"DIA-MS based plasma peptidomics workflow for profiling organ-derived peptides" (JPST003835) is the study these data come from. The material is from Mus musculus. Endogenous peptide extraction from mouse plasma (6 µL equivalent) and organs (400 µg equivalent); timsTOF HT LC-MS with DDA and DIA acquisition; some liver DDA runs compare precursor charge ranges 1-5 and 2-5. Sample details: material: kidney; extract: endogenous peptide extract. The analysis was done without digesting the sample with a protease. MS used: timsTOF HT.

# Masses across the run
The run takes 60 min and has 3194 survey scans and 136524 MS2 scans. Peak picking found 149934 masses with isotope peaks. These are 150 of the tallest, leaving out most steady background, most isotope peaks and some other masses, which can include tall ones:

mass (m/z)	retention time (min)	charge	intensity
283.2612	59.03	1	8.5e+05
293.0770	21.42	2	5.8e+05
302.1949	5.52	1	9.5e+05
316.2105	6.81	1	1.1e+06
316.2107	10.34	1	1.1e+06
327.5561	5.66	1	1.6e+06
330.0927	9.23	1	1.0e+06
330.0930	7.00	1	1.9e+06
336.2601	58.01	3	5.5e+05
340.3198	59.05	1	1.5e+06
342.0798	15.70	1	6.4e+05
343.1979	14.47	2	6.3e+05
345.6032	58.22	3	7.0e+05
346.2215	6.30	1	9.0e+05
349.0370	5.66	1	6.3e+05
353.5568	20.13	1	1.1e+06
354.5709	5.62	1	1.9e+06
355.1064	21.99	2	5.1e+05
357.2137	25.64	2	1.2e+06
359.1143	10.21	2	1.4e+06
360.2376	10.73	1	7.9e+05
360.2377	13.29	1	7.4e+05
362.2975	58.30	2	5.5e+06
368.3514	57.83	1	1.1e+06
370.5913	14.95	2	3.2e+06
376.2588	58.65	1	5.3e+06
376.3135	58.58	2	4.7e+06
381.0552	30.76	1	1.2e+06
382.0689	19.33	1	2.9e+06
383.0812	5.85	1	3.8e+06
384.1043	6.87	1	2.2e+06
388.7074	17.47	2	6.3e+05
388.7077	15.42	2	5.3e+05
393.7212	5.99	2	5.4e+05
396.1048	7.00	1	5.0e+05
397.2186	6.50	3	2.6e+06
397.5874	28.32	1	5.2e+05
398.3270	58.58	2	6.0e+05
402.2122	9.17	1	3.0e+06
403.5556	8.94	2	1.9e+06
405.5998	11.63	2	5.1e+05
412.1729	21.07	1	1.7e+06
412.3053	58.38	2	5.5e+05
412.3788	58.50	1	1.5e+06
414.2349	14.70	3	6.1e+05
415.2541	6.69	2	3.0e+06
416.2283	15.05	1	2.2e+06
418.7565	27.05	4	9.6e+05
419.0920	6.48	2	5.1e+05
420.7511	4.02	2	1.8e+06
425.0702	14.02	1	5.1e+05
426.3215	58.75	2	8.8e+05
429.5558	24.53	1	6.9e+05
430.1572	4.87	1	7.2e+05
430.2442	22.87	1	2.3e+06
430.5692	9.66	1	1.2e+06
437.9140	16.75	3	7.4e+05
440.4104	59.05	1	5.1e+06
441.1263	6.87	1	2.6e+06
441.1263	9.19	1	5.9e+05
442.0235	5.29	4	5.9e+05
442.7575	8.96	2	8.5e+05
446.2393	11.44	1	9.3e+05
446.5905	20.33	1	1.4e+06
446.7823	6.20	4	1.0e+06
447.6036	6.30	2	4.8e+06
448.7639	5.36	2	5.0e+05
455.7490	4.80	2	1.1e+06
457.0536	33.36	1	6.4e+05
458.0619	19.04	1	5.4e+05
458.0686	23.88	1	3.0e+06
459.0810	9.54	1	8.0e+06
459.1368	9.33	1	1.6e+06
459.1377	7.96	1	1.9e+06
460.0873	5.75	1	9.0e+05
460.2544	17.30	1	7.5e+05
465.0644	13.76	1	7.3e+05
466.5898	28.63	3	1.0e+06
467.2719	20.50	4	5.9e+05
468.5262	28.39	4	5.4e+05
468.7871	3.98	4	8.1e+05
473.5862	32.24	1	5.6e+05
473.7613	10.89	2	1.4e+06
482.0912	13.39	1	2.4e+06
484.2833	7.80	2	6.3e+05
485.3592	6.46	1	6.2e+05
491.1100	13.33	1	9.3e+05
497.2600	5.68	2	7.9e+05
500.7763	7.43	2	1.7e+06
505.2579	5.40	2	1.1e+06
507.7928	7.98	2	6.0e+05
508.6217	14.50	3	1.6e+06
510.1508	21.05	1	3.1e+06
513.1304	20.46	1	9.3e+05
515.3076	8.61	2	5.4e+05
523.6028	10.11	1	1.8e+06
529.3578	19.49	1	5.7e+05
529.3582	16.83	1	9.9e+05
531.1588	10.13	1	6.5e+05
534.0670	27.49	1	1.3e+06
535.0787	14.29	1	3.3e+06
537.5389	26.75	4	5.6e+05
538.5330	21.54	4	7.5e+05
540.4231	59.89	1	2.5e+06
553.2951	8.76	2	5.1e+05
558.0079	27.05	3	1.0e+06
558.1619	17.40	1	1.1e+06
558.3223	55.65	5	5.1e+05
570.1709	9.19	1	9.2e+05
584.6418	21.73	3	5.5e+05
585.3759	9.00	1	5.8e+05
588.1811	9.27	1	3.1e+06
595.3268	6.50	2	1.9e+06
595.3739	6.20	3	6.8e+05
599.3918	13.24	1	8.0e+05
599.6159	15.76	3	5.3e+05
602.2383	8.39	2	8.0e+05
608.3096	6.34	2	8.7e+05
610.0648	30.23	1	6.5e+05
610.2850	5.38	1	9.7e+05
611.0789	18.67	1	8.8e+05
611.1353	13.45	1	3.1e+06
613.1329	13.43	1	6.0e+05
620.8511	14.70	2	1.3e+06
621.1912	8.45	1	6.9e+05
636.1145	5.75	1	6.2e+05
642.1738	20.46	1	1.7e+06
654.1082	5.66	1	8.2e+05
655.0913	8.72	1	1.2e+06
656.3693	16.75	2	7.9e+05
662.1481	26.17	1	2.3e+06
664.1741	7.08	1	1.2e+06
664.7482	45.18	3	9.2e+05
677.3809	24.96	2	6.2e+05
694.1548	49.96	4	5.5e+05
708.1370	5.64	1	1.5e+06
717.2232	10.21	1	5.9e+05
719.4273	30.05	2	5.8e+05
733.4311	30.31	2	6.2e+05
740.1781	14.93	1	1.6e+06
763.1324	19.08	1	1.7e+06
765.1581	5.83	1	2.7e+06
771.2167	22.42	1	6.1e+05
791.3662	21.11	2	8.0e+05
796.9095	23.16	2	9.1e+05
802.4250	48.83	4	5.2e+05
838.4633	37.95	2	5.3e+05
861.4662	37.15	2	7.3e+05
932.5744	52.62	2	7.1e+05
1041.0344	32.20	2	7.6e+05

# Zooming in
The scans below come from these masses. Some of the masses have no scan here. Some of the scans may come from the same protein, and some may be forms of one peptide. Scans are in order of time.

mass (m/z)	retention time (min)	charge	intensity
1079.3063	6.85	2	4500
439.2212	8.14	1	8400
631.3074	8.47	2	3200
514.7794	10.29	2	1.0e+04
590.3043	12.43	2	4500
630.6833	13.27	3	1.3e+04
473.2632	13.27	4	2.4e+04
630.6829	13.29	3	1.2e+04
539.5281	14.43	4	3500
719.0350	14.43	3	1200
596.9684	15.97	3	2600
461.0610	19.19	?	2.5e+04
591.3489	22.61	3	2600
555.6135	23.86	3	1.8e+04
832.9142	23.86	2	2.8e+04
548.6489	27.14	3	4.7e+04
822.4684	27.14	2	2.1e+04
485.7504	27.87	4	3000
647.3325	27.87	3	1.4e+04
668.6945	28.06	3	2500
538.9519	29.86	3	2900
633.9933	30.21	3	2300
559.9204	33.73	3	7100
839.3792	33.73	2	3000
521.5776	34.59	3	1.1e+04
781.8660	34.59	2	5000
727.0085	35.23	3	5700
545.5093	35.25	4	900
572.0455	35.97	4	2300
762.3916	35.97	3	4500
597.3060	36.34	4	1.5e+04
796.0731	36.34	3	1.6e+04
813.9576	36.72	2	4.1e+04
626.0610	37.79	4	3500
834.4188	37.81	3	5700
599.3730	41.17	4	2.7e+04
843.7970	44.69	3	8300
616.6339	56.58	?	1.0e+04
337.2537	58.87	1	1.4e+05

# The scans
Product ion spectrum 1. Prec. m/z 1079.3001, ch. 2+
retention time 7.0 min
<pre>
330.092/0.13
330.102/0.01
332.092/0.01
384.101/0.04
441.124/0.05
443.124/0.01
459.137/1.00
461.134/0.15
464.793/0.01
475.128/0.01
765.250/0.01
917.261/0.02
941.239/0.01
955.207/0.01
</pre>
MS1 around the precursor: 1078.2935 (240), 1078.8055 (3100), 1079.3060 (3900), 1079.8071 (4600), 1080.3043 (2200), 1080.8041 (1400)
Peak annotations: nothing assigned
Rank 1: unidentified

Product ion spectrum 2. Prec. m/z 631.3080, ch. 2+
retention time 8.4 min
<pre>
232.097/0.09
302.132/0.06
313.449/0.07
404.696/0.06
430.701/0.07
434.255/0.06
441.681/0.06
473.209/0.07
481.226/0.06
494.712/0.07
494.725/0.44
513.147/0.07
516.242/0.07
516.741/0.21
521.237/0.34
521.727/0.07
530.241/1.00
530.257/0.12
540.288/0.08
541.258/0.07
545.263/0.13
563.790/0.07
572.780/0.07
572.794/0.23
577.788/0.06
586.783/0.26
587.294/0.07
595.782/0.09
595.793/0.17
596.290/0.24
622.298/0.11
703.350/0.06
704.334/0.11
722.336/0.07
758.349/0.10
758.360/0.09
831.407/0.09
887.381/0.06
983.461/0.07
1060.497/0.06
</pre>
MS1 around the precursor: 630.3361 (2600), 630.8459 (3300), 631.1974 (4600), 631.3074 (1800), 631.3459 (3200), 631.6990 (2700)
Peak annotations: 302.132 b3, 494.725 b8(2+), 521.237 b9-18(2+), 521.727 b9-17(2+), 530.241 b9(2+), 540.288 y5, 541.258 b5-18, 545.263 y9(2+), 577.788 b10-18(2+), 586.783 b10(2+), 595.793 y10(2+), 596.290 y10(2+)+i, 622.298 p-18(2+), 703.350 y6, 704.334 b6-18, 722.336 b6
Rank 1: ATEEKYHEALA (0.99)
From: Superoxide dismutase [Mn], mitochondrial (Sod2, P09671)

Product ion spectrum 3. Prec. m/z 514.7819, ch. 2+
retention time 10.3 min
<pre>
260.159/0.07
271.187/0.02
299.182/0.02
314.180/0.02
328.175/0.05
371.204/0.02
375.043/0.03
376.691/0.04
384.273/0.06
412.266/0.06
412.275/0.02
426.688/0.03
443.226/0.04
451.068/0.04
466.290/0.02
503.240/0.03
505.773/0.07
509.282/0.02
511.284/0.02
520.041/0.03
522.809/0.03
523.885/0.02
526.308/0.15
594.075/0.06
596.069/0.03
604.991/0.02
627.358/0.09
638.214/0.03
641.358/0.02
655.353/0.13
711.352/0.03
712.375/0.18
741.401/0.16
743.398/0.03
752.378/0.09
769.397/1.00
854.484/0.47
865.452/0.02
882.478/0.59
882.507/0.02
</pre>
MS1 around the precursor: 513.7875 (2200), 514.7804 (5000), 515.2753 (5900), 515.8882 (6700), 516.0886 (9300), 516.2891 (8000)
Peak annotations: 260.159 y2, 271.187 a3, 299.182 b3, 328.175 b6(2+), 376.691 b8-17(2+), 384.273 a4, 412.266 b4, 503.240 y5, 505.773 p-18(2+), 509.282 b5-17, 526.308 b5, 627.358 a6, 655.353 b6, 712.375 b7, 741.401 a8, 752.378 b8-17, 769.397 b8, 854.484 a9, 865.452 b9-17, 882.478 b9
Rank 1: ARALNEGGLQ (0.95)
From: Electron transfer flavoprotein-ubiquinone oxidoreductase, mitochondrial (Etfdh, Q921G7)

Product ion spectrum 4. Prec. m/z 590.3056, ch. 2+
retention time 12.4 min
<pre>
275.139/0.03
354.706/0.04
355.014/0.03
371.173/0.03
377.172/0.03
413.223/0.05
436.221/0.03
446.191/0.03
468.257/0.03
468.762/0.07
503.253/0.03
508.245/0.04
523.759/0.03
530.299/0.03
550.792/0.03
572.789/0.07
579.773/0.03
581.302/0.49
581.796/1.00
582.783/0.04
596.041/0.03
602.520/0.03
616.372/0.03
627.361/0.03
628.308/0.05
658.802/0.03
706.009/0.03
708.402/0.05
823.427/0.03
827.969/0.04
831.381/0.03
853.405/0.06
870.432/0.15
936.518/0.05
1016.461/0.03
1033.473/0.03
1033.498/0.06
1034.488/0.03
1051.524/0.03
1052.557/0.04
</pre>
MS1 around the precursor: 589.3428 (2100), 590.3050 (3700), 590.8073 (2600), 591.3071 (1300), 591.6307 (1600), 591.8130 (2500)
Peak annotations: 354.706 y5(2+), 468.762 y7(2+), 508.245 b8-18(2+), 581.302 p-18(2+), 581.796 p-17(2+), 628.308 b5, 708.402 y5, 823.427 y6, 853.405 b7-17, 870.432 b7, 936.518 y7, 1016.461 b8-17, 1033.498 b8
Rank 1: QDLDRELYK (0.99)
From: ATP synthase peripheral stalk subunit F6, mitochondrial (Atp5pf, P97450)

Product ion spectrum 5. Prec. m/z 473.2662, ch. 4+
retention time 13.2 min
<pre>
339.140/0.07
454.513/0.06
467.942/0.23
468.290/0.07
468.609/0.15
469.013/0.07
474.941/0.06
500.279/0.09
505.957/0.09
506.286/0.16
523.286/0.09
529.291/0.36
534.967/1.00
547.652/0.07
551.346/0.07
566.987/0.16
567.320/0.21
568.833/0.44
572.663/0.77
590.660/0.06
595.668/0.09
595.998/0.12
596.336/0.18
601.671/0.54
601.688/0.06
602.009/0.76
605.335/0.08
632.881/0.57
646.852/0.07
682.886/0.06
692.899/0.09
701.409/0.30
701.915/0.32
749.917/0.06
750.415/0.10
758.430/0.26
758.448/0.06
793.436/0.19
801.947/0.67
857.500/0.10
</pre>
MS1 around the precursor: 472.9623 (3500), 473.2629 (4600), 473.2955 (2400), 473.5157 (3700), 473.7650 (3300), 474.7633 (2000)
Peak annotations: 339.140 int(SNH), 467.942 y11(3+), 505.957 y12(3+), 534.967 y13(3+), 568.833 y9(2+), 572.663 y14(3+), 601.671 y15(3+), 602.009 y15(3+)+i, 632.881 y10(2+), 692.899 y11-17(2+), 701.409 y11(2+), 701.915 y11(2+)+i, 749.917 y12-17(2+), 750.415 y12-17(2+)+i, 758.430 y12(2+), 793.436 y13-17(2+), 801.947 y13(2+), 857.500 y7-17
Rank 1: SSLSNHKYVPRRAVLY (0.90)
From: Citramalyl-CoA lyase, mitochondrial (Clybl, Q8R4N0)

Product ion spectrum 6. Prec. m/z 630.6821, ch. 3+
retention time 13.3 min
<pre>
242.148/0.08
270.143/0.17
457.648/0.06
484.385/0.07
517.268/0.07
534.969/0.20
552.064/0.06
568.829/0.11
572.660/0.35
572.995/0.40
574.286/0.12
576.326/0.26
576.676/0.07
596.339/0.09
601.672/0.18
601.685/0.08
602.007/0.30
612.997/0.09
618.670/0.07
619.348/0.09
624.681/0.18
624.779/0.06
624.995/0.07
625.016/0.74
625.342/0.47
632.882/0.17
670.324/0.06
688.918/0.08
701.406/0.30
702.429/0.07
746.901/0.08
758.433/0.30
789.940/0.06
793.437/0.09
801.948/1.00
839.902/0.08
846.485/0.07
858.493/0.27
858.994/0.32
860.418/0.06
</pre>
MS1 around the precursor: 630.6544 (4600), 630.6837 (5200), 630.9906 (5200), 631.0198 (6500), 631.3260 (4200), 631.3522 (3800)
The same neutral mass as scan 5, at another charge and at about the same time. Shared peaks include scan 5's y9(2+), y10(2+), y11(2+), y12(2+), y13(2+), y13(3+), y14(3+) and y15(3+).
Peak annotations: 270.143 b3-18, 534.969 y13(3+), 568.829 y9(2+), 572.660 y14(3+), 572.995 y14(3+)+i, 601.672 y15(3+), 602.007 y15(3+)+i, 624.681 p-18(3+), 625.016 p-17(3+), 632.882 y10(2+), 701.406 y11(2+), 758.433 y12(2+), 789.940 b14-17(2+), 793.437 y13-17(2+), 801.948 y13(2+), 858.493 y14(2+), 858.994 y14(2+)+i
Rank 1: SSLSNHKYVPRRAVLY (0.90)
From: Citramalyl-CoA lyase, mitochondrial (Clybl, Q8R4N0)

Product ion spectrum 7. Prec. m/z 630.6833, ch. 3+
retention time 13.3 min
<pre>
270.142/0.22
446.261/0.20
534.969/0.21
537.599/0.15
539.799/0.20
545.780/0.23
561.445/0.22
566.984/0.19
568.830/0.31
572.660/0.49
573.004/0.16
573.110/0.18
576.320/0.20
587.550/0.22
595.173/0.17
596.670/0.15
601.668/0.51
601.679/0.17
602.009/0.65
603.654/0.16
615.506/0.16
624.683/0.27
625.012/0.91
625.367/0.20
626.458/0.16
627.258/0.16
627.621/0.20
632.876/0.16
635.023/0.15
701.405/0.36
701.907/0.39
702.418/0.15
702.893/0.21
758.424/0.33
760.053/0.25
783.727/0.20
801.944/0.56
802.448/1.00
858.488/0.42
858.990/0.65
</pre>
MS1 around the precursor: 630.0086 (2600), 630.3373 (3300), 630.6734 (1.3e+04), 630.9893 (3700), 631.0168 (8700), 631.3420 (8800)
The same precursor as scan 6 and at about the same time. Shared peaks include that scan's y9(2+), y10(2+), y11(2+), y12(2+), y13(2+), y14(2+), y14(3+) and y15(3+).
Peak annotations: 270.142 b3-18, 568.830 y9(2+), 572.660 y14(3+), 601.668 y15(3+), 632.876 y10(2+), 701.405 y11(2+), 701.907 y11(2+)+i, 758.424 y12(2+), 801.944 y13(2+), 802.448 y13(2+)+i, 858.488 y14(2+), 858.990 y14(2+)+i
Rank 1: SSLSNHKYVPRRAVLY (0.90)
From: Citramalyl-CoA lyase, mitochondrial (Clybl, Q8R4N0)

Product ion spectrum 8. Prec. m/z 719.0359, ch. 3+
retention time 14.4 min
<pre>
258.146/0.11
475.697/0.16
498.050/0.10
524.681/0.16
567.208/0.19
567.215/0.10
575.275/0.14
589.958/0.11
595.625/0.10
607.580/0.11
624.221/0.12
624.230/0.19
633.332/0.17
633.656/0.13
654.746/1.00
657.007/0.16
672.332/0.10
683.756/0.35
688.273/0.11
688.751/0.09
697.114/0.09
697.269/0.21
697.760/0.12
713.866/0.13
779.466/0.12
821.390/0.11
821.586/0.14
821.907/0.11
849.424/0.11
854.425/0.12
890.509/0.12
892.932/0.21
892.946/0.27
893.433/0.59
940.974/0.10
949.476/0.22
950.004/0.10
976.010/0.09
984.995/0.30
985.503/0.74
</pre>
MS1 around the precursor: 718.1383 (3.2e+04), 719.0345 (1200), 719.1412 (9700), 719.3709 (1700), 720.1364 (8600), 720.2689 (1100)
Peak annotations: 258.146 b3, 779.466 y7, 849.424 y15(2+), 890.509 y8-17, 892.932 y16(2+), 940.974 y17-17(2+), 949.476 y17(2+), 976.010 y18-18(2+), 984.995 y18(2+)
Rank 1: SVALSGTNHEHDQPAHLTLK (0.90)
From: Electron transfer flavoprotein-ubiquinone oxidoreductase, mitochondrial (Etfdh, Q921G7)

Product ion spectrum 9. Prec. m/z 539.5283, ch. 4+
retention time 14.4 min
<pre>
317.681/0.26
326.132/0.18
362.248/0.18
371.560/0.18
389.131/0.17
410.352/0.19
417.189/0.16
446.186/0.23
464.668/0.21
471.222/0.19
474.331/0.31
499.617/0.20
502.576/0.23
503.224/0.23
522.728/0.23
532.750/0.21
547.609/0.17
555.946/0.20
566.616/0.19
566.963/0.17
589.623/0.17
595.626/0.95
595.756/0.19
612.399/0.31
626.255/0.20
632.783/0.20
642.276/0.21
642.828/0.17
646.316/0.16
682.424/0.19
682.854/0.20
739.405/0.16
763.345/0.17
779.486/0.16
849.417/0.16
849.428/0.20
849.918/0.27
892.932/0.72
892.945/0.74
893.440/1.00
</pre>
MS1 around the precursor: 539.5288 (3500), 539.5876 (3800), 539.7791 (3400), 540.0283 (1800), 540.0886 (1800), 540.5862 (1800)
Peak annotations: 474.331 y4, 547.609 y14(3+), 566.616 y15(3+), 595.626 y16(3+), 682.424 y6, 779.486 y7, 849.417 y15(2+), 849.918 y15(2+)+i, 892.932 y16(2+), 893.440 y16(2+)+i
Rank 1: SVALSGTNHEHDQPAHLTLK (0.90)
From: Electron transfer flavoprotein-ubiquinone oxidoreductase, mitochondrial (Etfdh, Q921G7)

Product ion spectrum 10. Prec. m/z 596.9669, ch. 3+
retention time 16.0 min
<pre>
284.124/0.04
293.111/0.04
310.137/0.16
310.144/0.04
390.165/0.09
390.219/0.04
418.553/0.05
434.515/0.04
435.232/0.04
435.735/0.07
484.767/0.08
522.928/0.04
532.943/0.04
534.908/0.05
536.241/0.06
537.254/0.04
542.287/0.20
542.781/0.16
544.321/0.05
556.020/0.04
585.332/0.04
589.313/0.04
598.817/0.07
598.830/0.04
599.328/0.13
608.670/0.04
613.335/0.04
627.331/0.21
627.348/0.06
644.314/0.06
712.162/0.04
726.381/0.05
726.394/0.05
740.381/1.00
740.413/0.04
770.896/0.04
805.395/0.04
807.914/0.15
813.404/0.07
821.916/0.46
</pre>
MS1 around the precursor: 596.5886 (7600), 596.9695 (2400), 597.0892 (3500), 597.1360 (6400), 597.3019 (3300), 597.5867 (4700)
Peak annotations: 284.124 int(GPE), 293.111 y2-17, 310.137 y2, 390.165 int(PEY), 435.232 b9(2+), 484.767 b10(2+), 536.241 y4, 542.287 b11(2+), 598.817 b12(2+), 627.331 b13(2+), 740.381 b15(2+), 813.404 b16-17(2+), 821.916 b16(2+)
Rank 1: SKRQASGGPVDIGPEYQ (0.90)
From: ATP synthase peripheral stalk subunit F6, mitochondrial (Atp5pf, P97450)

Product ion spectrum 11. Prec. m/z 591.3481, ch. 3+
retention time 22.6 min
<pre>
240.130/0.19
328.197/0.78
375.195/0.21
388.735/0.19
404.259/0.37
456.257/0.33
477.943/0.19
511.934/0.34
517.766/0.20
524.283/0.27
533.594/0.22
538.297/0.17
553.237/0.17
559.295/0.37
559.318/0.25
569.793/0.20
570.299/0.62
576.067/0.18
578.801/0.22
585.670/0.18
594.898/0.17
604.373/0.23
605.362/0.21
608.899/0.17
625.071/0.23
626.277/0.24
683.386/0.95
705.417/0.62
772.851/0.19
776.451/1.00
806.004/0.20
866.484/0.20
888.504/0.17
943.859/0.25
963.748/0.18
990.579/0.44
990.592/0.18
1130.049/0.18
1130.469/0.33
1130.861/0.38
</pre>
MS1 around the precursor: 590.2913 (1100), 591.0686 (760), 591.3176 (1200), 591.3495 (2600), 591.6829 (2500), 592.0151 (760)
Peak annotations: 240.130 b2-17, 328.197 b3, 388.735 y7(2+), 456.257 b4, 570.299 b5, 585.670 p-17(3+), 604.373 y5, 683.386 b6, 705.417 y6, 776.451 y7, 866.484 b8-17, 990.579 y9
Rank 1: KQAQNIVTLATSIKEK (0.99)
From: Citramalyl-CoA lyase, mitochondrial (Clybl, Q8R4N0)

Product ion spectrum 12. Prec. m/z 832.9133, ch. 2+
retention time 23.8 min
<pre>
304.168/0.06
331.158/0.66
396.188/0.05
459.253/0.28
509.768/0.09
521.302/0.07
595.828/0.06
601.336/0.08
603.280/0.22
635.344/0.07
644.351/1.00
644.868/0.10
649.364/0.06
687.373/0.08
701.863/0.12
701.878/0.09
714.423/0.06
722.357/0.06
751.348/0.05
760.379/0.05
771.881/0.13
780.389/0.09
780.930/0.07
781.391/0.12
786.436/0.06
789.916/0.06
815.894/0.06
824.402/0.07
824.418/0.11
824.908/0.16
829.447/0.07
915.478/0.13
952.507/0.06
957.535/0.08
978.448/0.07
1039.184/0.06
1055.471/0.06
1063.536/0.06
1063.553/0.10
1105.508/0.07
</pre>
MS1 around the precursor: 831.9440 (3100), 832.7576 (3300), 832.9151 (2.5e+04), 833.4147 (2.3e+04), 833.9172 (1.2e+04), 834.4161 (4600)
Peak annotations: 331.158 y3, 459.253 y4, 595.828 y10(2+), 601.336 int(PKFEV), 603.280 b5, 635.344 y11-18(2+), 644.351 y11(2+), 687.373 y6, 701.863 y12(2+), 714.423 int(PKFEVI), 771.881 b13-17(2+), 780.389 b13(2+), 786.436 y7, 824.402 p-17(2+), 915.478 y8, 978.448 b8
Rank 1: FDDPKFEVIDKPQS (0.99)
From: ATP synthase peripheral stalk subunit F6, mitochondrial (Atp5pf, P97450)

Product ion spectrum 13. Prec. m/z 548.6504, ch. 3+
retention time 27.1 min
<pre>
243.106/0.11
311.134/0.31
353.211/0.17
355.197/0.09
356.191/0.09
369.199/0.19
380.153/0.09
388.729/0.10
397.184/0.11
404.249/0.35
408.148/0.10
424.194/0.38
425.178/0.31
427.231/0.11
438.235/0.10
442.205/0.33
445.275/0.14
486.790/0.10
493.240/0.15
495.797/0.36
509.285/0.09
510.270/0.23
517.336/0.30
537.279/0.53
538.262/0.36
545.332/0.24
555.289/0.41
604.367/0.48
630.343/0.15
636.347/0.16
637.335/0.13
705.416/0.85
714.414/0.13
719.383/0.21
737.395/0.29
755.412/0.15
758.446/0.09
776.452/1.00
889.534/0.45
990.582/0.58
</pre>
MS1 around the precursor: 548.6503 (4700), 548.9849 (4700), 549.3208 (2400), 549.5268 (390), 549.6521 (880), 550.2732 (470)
Against scan 11, this peptide measures about 128.09 Da lighter. Shared peaks include scan 11's y5, y6, y7, y7(2+) and y9. Shifted by that mass: that scan's b5 to 442.205 (b4 here), b6 to 555.289 (b5 here).
Peak annotations: 311.134 b3-17, 353.211 y6(2+), 356.191 int(QNI), 388.729 y7(2+), 404.249 y3, 424.194 b4-18, 425.178 b4-17, 427.231 int(AQNI), 442.205 b4, 445.275 y8(2+), 486.790 y9-18(2+), 495.797 y9(2+), 517.336 y4, 537.279 b5-18, 538.262 b5-17, 545.332 y10(2+), 555.289 b5, 604.367 y5, 636.347 b6-18, 637.335 b6-17, 705.416 y6, 714.414 y13-17(2+), 737.395 b7-18, 755.412 b7, 758.446 y14(2+), 776.452 y7, 889.534 y8, 990.582 y9
Rank 1: QAQNIVTLATSIKEK (0.99)
From: Citramalyl-CoA lyase, mitochondrial (Clybl, Q8R4N0)

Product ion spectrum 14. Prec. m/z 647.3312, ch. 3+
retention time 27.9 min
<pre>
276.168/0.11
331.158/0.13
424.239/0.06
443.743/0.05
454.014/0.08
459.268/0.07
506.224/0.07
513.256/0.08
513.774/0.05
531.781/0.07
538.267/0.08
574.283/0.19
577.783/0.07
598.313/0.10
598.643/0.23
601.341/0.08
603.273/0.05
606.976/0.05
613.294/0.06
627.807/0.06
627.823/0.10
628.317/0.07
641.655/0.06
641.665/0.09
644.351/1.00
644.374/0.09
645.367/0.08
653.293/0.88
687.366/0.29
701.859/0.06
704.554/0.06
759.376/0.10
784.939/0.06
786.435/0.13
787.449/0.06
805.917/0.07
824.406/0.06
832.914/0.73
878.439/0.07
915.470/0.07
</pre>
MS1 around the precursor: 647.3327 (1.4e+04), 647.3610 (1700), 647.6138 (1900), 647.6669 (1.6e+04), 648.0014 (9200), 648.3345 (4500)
Compared with scan 12, the neutral mass is about 275.16 Da heavier. The peaks in common include that scan's y3, y6, y7, y8, y11(2+) and y12(2+). Shifted by that mass: that scan's b5 to 878.439 (b7 here).
Peak annotations: 276.168 b2, 331.158 y3, 506.224 int(KFDD), 513.256 b8(2+), 531.781 y9(2+), 538.267 b4, 574.283 y5, 577.783 b9(2+), 641.655 p-17(3+), 644.351 y11(2+), 653.293 b5, 687.366 y6, 701.859 y12(2+), 759.376 y13(2+), 786.435 y7, 824.406 y14-17(2+), 832.914 y14(2+), 878.439 b7, 915.470 y8
Rank 1: FKFDDPKFEVIDKPQS (0.99)
From: ATP synthase peripheral stalk subunit F6, mitochondrial (Atp5pf, P97450)

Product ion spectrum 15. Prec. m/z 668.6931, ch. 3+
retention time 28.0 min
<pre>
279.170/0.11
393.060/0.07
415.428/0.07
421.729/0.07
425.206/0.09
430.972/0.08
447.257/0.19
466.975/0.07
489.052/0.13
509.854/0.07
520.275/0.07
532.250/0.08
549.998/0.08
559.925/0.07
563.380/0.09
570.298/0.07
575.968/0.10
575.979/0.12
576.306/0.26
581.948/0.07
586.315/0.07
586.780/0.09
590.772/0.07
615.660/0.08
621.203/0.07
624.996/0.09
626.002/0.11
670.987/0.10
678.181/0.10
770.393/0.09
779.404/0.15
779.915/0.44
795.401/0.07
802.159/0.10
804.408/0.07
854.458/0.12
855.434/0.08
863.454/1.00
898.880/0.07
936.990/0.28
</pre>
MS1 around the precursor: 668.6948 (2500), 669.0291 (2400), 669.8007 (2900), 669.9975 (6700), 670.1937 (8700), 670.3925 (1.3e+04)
Peak annotations: 279.170 y2, 421.729 b7(2+), 447.257 y4, 576.306 y5, 770.393 b13-18(2+), 779.404 b13(2+), 854.458 b15-18(2+), 863.454 b15(2+), 936.990 b16(2+)
Rank 1: [+42.0106]-SKRNQVSYVRPAEPAFL (0.90)
From: Uncharacterized protein KIAA1143 homolog (Q8K039)

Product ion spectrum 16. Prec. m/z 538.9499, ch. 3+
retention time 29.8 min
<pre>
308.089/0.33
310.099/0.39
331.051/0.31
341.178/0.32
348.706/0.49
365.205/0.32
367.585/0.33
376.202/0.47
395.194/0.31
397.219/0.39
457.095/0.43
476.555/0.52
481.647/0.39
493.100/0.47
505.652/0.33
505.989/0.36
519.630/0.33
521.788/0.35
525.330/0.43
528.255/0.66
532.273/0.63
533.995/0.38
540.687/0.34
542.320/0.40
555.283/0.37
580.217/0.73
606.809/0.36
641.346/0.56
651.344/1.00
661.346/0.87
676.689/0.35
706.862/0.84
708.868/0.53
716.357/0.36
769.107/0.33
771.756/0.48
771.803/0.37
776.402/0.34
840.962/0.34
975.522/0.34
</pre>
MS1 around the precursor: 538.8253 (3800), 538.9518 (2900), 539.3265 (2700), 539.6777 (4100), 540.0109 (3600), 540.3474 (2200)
Peak annotations: 397.219 y3, 528.255 y4, 641.346 y5, 651.344 y11(2+), 706.862 y12-18(2+)
Rank 1: ALEPHINAQIMQLH (0.90)
From: Superoxide dismutase [Mn], mitochondrial (Sod2, P09671)

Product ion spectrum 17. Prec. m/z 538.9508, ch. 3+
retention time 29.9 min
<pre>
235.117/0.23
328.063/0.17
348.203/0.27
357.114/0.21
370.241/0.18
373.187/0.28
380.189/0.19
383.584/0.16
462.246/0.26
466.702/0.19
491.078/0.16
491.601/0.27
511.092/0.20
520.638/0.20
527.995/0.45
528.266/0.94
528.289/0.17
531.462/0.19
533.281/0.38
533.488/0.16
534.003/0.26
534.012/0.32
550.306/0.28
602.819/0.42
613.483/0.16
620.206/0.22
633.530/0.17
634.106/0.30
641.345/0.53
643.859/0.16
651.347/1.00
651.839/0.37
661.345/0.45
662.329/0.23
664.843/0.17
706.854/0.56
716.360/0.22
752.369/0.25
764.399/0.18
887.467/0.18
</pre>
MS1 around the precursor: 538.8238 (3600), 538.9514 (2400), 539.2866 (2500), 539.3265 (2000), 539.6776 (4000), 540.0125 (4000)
Same precursor as scan 16 and at about the same time. The peaks in common include that scan's y4, y5 and y11(2+).
Peak annotations: 348.203 int(PHI), 380.189 y3-17, 462.246 int(PHIN), 528.266 y4, 533.281 p-17(3+), 602.819 y10(2+), 641.345 y5, 651.347 y11(2+), 661.345 int(PHINAQ), 664.843 b12-18(2+), 706.854 y12-18(2+), 752.369 y6-17
Rank 1: ALEPHINAQIMQLH (0.90)
From: Superoxide dismutase [Mn], mitochondrial (Sod2, P09671)

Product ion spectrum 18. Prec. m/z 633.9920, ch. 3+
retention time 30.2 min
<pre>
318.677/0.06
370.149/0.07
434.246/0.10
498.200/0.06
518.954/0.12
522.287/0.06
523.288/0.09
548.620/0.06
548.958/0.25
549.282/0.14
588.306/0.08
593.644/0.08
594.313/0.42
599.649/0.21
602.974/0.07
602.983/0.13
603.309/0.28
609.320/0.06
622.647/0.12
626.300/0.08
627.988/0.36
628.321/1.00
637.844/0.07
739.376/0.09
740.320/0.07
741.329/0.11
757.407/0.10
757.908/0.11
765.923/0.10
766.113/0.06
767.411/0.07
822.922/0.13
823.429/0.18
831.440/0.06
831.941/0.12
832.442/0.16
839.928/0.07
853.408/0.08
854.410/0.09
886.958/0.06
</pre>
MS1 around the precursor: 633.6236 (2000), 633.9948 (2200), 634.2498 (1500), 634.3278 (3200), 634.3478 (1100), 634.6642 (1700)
Peak annotations: 370.149 y3, 434.246 y7(2+), 498.200 y4, 626.300 y5, 627.988 p-18(3+), 628.321 p-17(3+), 637.844 b10(2+), 739.376 y6, 740.320 b6-17, 757.407 b12-17(2+), 757.908 b12-17(2+)+i, 765.923 b12(2+), 822.922 b13-17(2+), 823.429 b13-17(2+)+i, 831.440 b13(2+), 853.408 b7-17
Rank 1: QDLDRELYKLKQMYG (0.90)
From: ATP synthase peripheral stalk subunit F6, mitochondrial (Atp5pf, P97450)

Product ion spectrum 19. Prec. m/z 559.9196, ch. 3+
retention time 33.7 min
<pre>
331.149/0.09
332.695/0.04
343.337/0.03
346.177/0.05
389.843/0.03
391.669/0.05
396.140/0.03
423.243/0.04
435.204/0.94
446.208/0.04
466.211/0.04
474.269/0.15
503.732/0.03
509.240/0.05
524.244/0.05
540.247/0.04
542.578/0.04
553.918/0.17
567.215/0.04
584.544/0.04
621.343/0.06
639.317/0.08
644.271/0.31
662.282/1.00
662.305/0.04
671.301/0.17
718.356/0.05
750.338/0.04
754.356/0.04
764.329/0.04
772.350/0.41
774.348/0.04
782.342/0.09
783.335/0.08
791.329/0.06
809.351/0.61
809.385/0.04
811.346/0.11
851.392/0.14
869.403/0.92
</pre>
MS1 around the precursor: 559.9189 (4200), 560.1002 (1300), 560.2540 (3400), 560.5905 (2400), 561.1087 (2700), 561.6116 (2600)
Peak annotations: 346.177 int(TFP), 396.140 y3, 435.204 y7(2+), 446.208 b4, 474.269 int(PTFK), 553.918 p-18(3+), 621.343 int(PTFKF), 644.271 b6-18, 662.282 b6, 671.301 y5, 772.350 y6, 809.351 b7, 851.392 y7-18, 869.403 y7
Rank 1: KGEMDTFPTFKFDD (0.99)
From: ATP synthase peripheral stalk subunit F6, mitochondrial (Atp5pf, P97450)

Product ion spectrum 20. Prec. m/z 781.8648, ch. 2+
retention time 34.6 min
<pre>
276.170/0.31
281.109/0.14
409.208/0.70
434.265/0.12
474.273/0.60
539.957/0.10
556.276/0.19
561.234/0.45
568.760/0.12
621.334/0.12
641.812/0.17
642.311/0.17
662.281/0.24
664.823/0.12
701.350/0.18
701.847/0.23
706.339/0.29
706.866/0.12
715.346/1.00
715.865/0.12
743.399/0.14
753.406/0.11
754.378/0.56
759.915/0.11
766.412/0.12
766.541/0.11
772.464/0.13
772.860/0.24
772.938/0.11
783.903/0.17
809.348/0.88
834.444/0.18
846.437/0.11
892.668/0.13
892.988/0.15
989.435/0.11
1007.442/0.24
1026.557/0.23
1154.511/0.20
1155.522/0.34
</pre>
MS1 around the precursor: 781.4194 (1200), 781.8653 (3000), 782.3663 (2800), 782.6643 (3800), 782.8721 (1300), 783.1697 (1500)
Against scan 19, this peptide measures about 115.02 Da lighter. The peaks in common include that scan's b6 and b7. Shifted by that mass: that scan's y5 to 556.276 (y4 here), y7 to 754.378 (y6 here).
Peak annotations: 276.170 int(FK), 281.109 y2, 409.208 y3, 474.273 int(PTFK), 556.276 y4, 561.234 b5, 568.760 b10-18(2+), 641.812 b11(2+), 642.311 b11(2+)+i, 662.281 b6, 706.339 b12-18(2+), 715.346 b12(2+), 754.378 y6, 772.860 p-18(2+), 809.348 b7, 989.435 b9-18, 1007.442 b9, 1154.511 b10
Rank 1: KGEMDTFPTFKFD (0.99)
From: ATP synthase peripheral stalk subunit F6, mitochondrial (Atp5pf, P97450)

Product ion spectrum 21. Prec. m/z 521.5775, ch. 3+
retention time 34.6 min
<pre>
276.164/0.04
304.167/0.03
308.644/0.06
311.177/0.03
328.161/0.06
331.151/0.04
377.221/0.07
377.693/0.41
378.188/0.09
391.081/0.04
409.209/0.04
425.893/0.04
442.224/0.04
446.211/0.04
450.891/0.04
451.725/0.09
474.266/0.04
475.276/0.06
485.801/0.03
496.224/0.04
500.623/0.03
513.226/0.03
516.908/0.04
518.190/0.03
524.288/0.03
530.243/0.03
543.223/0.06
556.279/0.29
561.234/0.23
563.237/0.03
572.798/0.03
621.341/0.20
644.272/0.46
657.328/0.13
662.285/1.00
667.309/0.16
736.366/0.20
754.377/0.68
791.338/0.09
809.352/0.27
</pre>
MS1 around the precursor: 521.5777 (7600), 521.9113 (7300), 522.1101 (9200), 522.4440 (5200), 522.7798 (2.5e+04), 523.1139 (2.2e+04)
The same neutral mass as scan 20, at another charge and at about the same time. Shared peaks include that scan's b5, b6, b7, y3, y4 and y6.
Peak annotations: 377.221 int(TFK), 377.693 y6(2+), 409.209 y3, 442.224 y7-18(2+), 446.211 b4, 524.288 int(TFKF), 543.223 b5-18, 556.279 y4, 561.234 b5, 621.341 int(PTFKF), 644.272 b6-18, 657.328 y5, 662.285 b6, 736.366 y6-18, 754.377 y6, 791.338 b7-18, 809.352 b7
Rank 1: KGEMDTFPTFKFD (0.99)
From: ATP synthase peripheral stalk subunit F6, mitochondrial (Atp5pf, P97450)

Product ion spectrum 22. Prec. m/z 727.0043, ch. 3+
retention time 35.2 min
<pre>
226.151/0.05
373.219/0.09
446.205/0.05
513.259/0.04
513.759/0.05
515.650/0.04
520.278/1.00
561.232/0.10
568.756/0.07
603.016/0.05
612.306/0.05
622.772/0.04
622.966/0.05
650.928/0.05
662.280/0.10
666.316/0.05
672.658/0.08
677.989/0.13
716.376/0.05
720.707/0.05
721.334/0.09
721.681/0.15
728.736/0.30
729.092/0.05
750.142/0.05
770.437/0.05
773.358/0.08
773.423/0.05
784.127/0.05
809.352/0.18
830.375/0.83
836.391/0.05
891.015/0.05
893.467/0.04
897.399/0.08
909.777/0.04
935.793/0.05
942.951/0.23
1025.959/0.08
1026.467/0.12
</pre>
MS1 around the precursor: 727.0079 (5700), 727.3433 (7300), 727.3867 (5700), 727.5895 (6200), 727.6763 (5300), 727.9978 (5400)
Compared with scan 19, the neutral mass is about 501.25 Da heavier. Recurring here: scan 19's b4, b6 and b7. Shifted by that mass: scan 19's y3 to 897.399 (y7 here).
Peak annotations: 446.205 b4, 513.259 y8(2+), 513.759 y8(2+)+i, 520.278 y4, 561.232 b5, 568.756 b10-18(2+), 662.280 b6, 721.334 p-17(3+), 809.352 b7, 830.375 b14(2+), 897.399 y7, 942.951 b16(2+), 1025.959 y17(2+), 1026.467 y17(2+)+i
Rank 1: KGEMDTFPTFKFDDPKFE (0.99)
From: ATP synthase peripheral stalk subunit F6, mitochondrial (Atp5pf, P97450)

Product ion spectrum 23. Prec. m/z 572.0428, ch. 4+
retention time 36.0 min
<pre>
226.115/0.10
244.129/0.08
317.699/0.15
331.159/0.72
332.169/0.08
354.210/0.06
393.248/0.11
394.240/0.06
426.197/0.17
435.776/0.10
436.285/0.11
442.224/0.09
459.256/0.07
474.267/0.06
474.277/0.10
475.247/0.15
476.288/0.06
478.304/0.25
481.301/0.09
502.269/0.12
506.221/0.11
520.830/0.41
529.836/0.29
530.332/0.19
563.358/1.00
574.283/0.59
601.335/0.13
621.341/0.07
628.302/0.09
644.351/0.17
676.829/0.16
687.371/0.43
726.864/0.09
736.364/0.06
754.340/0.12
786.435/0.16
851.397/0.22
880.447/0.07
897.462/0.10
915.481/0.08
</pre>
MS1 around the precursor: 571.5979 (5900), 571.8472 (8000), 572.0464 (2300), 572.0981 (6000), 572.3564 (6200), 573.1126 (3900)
Relative to scan 14, this peptide measures about 345.17 Da heavier. The peaks in common include that scan's y3, y5, y6, y7, y8 and y11(2+). Moved by the same mass: scan 14's b2 to 621.341 (b5 here).
Peak annotations: 331.159 y3, 442.224 b7(2+), 459.256 y4, 502.269 int(PKFE), 506.221 int(KFDD), 574.283 y5, 601.335 int(PKFEV), 621.341 b5, 644.351 y11(2+), 687.371 y6, 736.364 int(PTFKFD), 786.435 y7, 897.462 y8-18, 915.481 y8
Rank 1: FPTFKFDDPKFEVIDKPQS (0.99)
From: ATP synthase peripheral stalk subunit F6, mitochondrial (Atp5pf, P97450)

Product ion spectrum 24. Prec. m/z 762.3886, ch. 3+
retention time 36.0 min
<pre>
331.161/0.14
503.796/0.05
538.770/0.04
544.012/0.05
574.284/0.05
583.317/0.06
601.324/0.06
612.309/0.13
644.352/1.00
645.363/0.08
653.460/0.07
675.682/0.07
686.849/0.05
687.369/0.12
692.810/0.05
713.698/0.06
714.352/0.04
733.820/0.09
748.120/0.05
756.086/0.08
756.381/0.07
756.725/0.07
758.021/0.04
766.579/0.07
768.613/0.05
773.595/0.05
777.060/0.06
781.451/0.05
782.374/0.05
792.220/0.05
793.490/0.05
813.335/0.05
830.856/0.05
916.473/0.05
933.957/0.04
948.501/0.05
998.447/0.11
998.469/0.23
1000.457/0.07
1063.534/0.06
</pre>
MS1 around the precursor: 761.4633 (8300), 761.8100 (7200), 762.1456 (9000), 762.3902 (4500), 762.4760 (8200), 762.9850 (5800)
The same neutral mass as scan 23, at another charge and at about the same time. Shared peaks include that scan's y3, y5, y6 and y11(2+).
Peak annotations: 331.161 y3, 574.284 y5, 612.309 b10(2+), 644.352 y11(2+), 687.369 y6, 756.381 p-18(3+), 998.469 b8
Rank 1: FPTFKFDDPKFEVIDKPQS (0.90)
From: ATP synthase peripheral stalk subunit F6, mitochondrial (Atp5pf, P97450)

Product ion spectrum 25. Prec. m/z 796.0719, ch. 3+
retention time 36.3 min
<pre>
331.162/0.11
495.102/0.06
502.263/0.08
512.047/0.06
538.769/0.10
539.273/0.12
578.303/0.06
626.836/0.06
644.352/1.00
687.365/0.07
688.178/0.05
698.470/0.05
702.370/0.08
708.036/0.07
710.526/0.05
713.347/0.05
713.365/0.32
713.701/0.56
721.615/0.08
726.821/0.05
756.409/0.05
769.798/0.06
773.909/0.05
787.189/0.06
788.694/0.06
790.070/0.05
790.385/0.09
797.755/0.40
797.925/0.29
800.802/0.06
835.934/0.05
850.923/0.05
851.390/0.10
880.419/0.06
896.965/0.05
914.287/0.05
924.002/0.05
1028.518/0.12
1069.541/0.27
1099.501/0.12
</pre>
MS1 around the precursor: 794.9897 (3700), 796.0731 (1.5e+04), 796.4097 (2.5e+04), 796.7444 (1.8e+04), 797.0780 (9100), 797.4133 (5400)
Compared with scan 24, the neutral mass is about 101.05 Da heavier. Recurring here: scan 24's y3, y6 and y11(2+). Shifted by that mass: scan 24's b8 to 1099.501 (b9 here).
Peak annotations: 331.162 y3, 502.263 int(PKFE), 644.352 y11(2+), 687.365 y6, 713.365 y18(3+), 713.701 y18(3+)+i, 790.070 p-18(3+), 790.385 p-17(3+), 896.965 y15(2+), 1028.518 b17(2+), 1069.541 y18(2+), 1099.501 b9
Rank 1: TFPTFKFDDPKFEVIDKPQS (0.90)
From: ATP synthase peripheral stalk subunit F6, mitochondrial (Atp5pf, P97450)

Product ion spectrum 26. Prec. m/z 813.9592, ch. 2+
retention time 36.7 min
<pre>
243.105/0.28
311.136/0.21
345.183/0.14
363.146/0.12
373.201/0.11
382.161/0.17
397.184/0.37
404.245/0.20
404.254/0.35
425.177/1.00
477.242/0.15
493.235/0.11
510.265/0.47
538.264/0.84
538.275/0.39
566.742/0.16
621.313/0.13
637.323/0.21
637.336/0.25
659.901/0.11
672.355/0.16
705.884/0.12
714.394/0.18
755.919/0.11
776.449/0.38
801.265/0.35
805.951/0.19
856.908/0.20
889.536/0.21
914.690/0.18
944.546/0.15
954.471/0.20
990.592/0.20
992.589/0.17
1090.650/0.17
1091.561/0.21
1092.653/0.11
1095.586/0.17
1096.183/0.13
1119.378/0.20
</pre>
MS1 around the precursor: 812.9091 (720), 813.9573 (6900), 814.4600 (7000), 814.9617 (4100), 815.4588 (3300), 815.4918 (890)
Relative to scan 13, the neutral mass is about 17.03 Da lighter. Shared peaks include that scan's y3, y7, y8 and y9. Moved by the same mass: scan 13's b4 to 425.177, b5 to 538.264.
Peak annotations: 311.136 b3, 397.184 a4, 404.254 y3, 425.177 b4, 510.265 a5, 538.264 b5, 637.336 b6, 776.449 y7, 889.536 y8, 990.592 y9
Rank 1: [-17.0265]-QAQNIVTLATSIKEK (0.99)
From: Citramalyl-CoA lyase, mitochondrial (Clybl, Q8R4N0)

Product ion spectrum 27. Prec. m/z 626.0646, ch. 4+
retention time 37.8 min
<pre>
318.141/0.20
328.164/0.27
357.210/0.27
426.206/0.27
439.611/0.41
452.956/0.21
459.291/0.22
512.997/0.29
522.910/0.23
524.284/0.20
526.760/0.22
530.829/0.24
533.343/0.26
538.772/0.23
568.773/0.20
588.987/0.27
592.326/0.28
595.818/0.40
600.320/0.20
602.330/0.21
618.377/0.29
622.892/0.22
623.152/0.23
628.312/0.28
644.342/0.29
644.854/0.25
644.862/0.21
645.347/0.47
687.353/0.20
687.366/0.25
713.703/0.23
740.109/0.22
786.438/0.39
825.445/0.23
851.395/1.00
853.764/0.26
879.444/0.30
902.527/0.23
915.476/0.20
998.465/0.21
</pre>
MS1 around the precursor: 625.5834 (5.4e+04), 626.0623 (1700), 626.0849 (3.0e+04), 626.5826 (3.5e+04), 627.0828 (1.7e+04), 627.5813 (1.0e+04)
Relative to scan 23, the neutral mass is about 216.09 Da heavier. Recurring here: that scan's y6, y7, y8 and y11(2+).
Peak annotations: 595.818 y10(2+), 644.342 y11(2+), 687.366 y6, 786.438 y7, 915.476 y8
Rank 1: DTFPTFKFDDPKFEVIDKPQS (0.90)
From: ATP synthase peripheral stalk subunit F6, mitochondrial (Atp5pf, P97450)

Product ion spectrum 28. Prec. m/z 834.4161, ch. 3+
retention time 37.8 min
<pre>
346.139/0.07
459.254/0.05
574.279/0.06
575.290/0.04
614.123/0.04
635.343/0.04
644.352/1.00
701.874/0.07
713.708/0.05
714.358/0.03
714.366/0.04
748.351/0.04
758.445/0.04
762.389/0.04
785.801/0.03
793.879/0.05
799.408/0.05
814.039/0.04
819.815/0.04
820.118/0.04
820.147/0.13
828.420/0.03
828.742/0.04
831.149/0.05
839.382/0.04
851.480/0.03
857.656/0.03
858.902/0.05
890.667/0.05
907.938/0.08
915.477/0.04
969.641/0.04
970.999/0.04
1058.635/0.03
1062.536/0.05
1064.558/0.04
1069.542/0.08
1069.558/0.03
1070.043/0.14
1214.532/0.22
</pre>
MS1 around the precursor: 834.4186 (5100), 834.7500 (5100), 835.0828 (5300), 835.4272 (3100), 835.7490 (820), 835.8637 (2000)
Compared with scan 25, the neutral mass is about 115.03 Da heavier. The peaks in common include scan 25's y11(2+) and y18(2+). Moved by the same mass: scan 25's b9 to 1214.532 (b10 here).
Peak annotations: 346.139 b3-18, 459.254 y4, 574.279 y5, 635.343 y11-18(2+), 644.352 y11(2+), 701.874 y12(2+), 762.389 y19(3+), 793.879 b13(2+), 828.420 p-18(3+), 828.742 p-17(3+), 907.938 b15(2+), 915.477 y8, 1062.536 y9, 1069.542 y18(2+), 1070.043 y18(2+)+i, 1214.532 b10
Rank 1: DTFPTFKFDDPKFEVIDKPQS (0.90)
From: ATP synthase peripheral stalk subunit F6, mitochondrial (Atp5pf, P97450)

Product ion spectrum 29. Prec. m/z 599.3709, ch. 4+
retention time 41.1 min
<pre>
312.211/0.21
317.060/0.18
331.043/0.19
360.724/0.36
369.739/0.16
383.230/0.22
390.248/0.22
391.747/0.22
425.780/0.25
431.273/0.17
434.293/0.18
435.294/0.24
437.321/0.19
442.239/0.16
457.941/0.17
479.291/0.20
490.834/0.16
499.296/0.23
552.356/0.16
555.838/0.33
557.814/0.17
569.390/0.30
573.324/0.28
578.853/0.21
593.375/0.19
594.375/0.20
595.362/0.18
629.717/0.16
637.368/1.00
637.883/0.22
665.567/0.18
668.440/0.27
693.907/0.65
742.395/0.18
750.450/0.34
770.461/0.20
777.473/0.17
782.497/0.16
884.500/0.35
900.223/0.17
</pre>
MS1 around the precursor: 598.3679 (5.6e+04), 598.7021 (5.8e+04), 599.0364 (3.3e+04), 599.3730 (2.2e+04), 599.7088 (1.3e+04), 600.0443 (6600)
Peak annotations: 383.230 b7-17(2+), 391.747 b7(2+), 437.321 b4-18, 499.296 y8(2+), 552.356 b5-17, 555.838 y9(2+), 637.368 y10(2+), 668.440 b6, 693.907 y11(2+), 750.450 y12(2+), 770.461 y6, 782.497 b7, 884.500 y7
Rank 1: KVKVNVNLLIYLLNKKFYGK (0.90)
From: Ras GTPase-activating-like protein IQGAP2 (Iqgap2, Q3UQ44)

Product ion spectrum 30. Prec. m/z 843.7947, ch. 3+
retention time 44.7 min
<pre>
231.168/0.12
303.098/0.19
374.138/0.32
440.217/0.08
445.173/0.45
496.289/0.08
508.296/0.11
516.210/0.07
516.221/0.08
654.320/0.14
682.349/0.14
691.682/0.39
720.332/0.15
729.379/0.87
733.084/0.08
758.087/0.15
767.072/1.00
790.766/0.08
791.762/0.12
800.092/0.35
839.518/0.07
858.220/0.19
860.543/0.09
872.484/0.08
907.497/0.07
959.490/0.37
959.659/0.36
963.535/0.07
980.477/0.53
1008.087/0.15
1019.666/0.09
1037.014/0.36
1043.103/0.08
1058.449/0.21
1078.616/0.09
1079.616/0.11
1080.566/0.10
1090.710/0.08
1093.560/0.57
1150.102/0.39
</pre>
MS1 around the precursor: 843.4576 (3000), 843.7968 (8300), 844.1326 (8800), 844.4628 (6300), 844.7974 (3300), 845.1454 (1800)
Peak annotations: 231.168 y2, 303.098 b2, 374.138 b3, 445.173 b4, 516.210 b5, 720.332 b14(2+), 980.477 b19(2+), 1019.666 y9, 1037.014 b20(2+), 1043.103 y20(2+), 1058.449 b10, 1078.616 y21(2+), 1090.710 y10, 1093.560 b21(2+), 1150.102 b22(2+)
Rank 1: [+42.0106]-MEAAAGERAEPGNLAGVRHIILVL (0.90)
From: Cytosolic Fe-S cluster assembly factor NUBP2 (Nubp2, Q9R061)

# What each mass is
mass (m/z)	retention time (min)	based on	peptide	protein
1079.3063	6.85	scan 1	unlabelled	-
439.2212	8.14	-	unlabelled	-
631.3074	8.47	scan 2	ATEEKYHEALA	Sod2
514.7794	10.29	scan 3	ARALNEGGLQ	Etfdh
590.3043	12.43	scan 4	QDLDRELYK	Atp5pf
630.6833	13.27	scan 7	SSLSNHKYVPRRAVLY	Clybl
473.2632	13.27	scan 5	SSLSNHKYVPRRAVLY	Clybl
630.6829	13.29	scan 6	SSLSNHKYVPRRAVLY	Clybl
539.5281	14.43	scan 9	SVALSGTNHEHDQPAHLTLK	Etfdh
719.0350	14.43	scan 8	SVALSGTNHEHDQPAHLTLK	Etfdh
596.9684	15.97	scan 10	SKRQASGGPVDIGPEYQ	Atp5pf
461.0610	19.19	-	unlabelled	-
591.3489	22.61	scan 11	KQAQNIVTLATSIKEK	Clybl
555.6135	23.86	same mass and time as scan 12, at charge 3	FDDPKFEVIDKPQS	Atp5pf
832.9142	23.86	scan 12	FDDPKFEVIDKPQS	Atp5pf
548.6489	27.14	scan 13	QAQNIVTLATSIKEK	Clybl
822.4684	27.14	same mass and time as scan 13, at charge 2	QAQNIVTLATSIKEK	Clybl
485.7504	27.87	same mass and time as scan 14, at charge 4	FKFDDPKFEVIDKPQS	Atp5pf
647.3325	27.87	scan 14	FKFDDPKFEVIDKPQS	Atp5pf
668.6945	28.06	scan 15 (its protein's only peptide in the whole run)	[+42.0106]-SKRNQVSYVRPAEPAFL	Uncharacterized protein KIAA1143 homolog (Q8K039) (rests on one peptide)
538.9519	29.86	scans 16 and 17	ALEPHINAQIMQLH	Sod2
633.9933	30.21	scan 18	QDLDRELYKLKQMYG	Atp5pf
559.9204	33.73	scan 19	KGEMDTFPTFKFDD	Atp5pf
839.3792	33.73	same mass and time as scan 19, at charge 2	KGEMDTFPTFKFDD	Atp5pf
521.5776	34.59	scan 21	KGEMDTFPTFKFD	Atp5pf
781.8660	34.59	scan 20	KGEMDTFPTFKFD	Atp5pf
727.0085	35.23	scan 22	KGEMDTFPTFKFDDPKFE	Atp5pf
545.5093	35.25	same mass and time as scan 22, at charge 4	KGEMDTFPTFKFDDPKFE	Atp5pf
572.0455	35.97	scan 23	FPTFKFDDPKFEVIDKPQS	Atp5pf
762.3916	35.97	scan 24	FPTFKFDDPKFEVIDKPQS	Atp5pf
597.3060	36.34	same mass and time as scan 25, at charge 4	TFPTFKFDDPKFEVIDKPQS	Atp5pf
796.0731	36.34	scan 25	TFPTFKFDDPKFEVIDKPQS	Atp5pf
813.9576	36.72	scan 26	[-17.0265]-QAQNIVTLATSIKEK	Clybl
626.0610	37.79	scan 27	DTFPTFKFDDPKFEVIDKPQS	Atp5pf
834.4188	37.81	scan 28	DTFPTFKFDDPKFEVIDKPQS	Atp5pf
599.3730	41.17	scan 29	KVKVNVNLLIYLLNKKFYGK	Iqgap2
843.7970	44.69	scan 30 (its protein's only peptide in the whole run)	[+42.0106]-MEAAAGERAEPGNLAGVRHIILVL	Nubp2 (rests on one peptide)
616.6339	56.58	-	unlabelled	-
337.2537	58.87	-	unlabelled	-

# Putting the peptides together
- Scans 2, 16 and 17: 2 peptides of Superoxide dismutase [Mn], mitochondrial (Sod2, P09671). These scans cover residues 37-50 and 64-74 of its 222 residues.
- Scans 3, 8 and 9: 2 peptides of Electron transfer flavoprotein-ubiquinone oxidoreductase, mitochondrial (Etfdh, Q921G7). These scans cover residues 362-371 and 520-539 of its 616 residues.
- Scans 4, 10, 12, 14, 18, 19, 20, 21, 22, 23, 24, 25, 27 and 28: 11 peptides of ATP synthase peripheral stalk subunit F6, mitochondrial (Atp5pf, P97450). These scans cover residues 52-108 of its 108 residues.
- Scans 5, 6, 7, 11, 13 and 26: 3 peptides of Citramalyl-CoA lyase, mitochondrial (Clybl, Q8R4N0). These scans cover residues 33-48 and 323-338 of its 338 residues.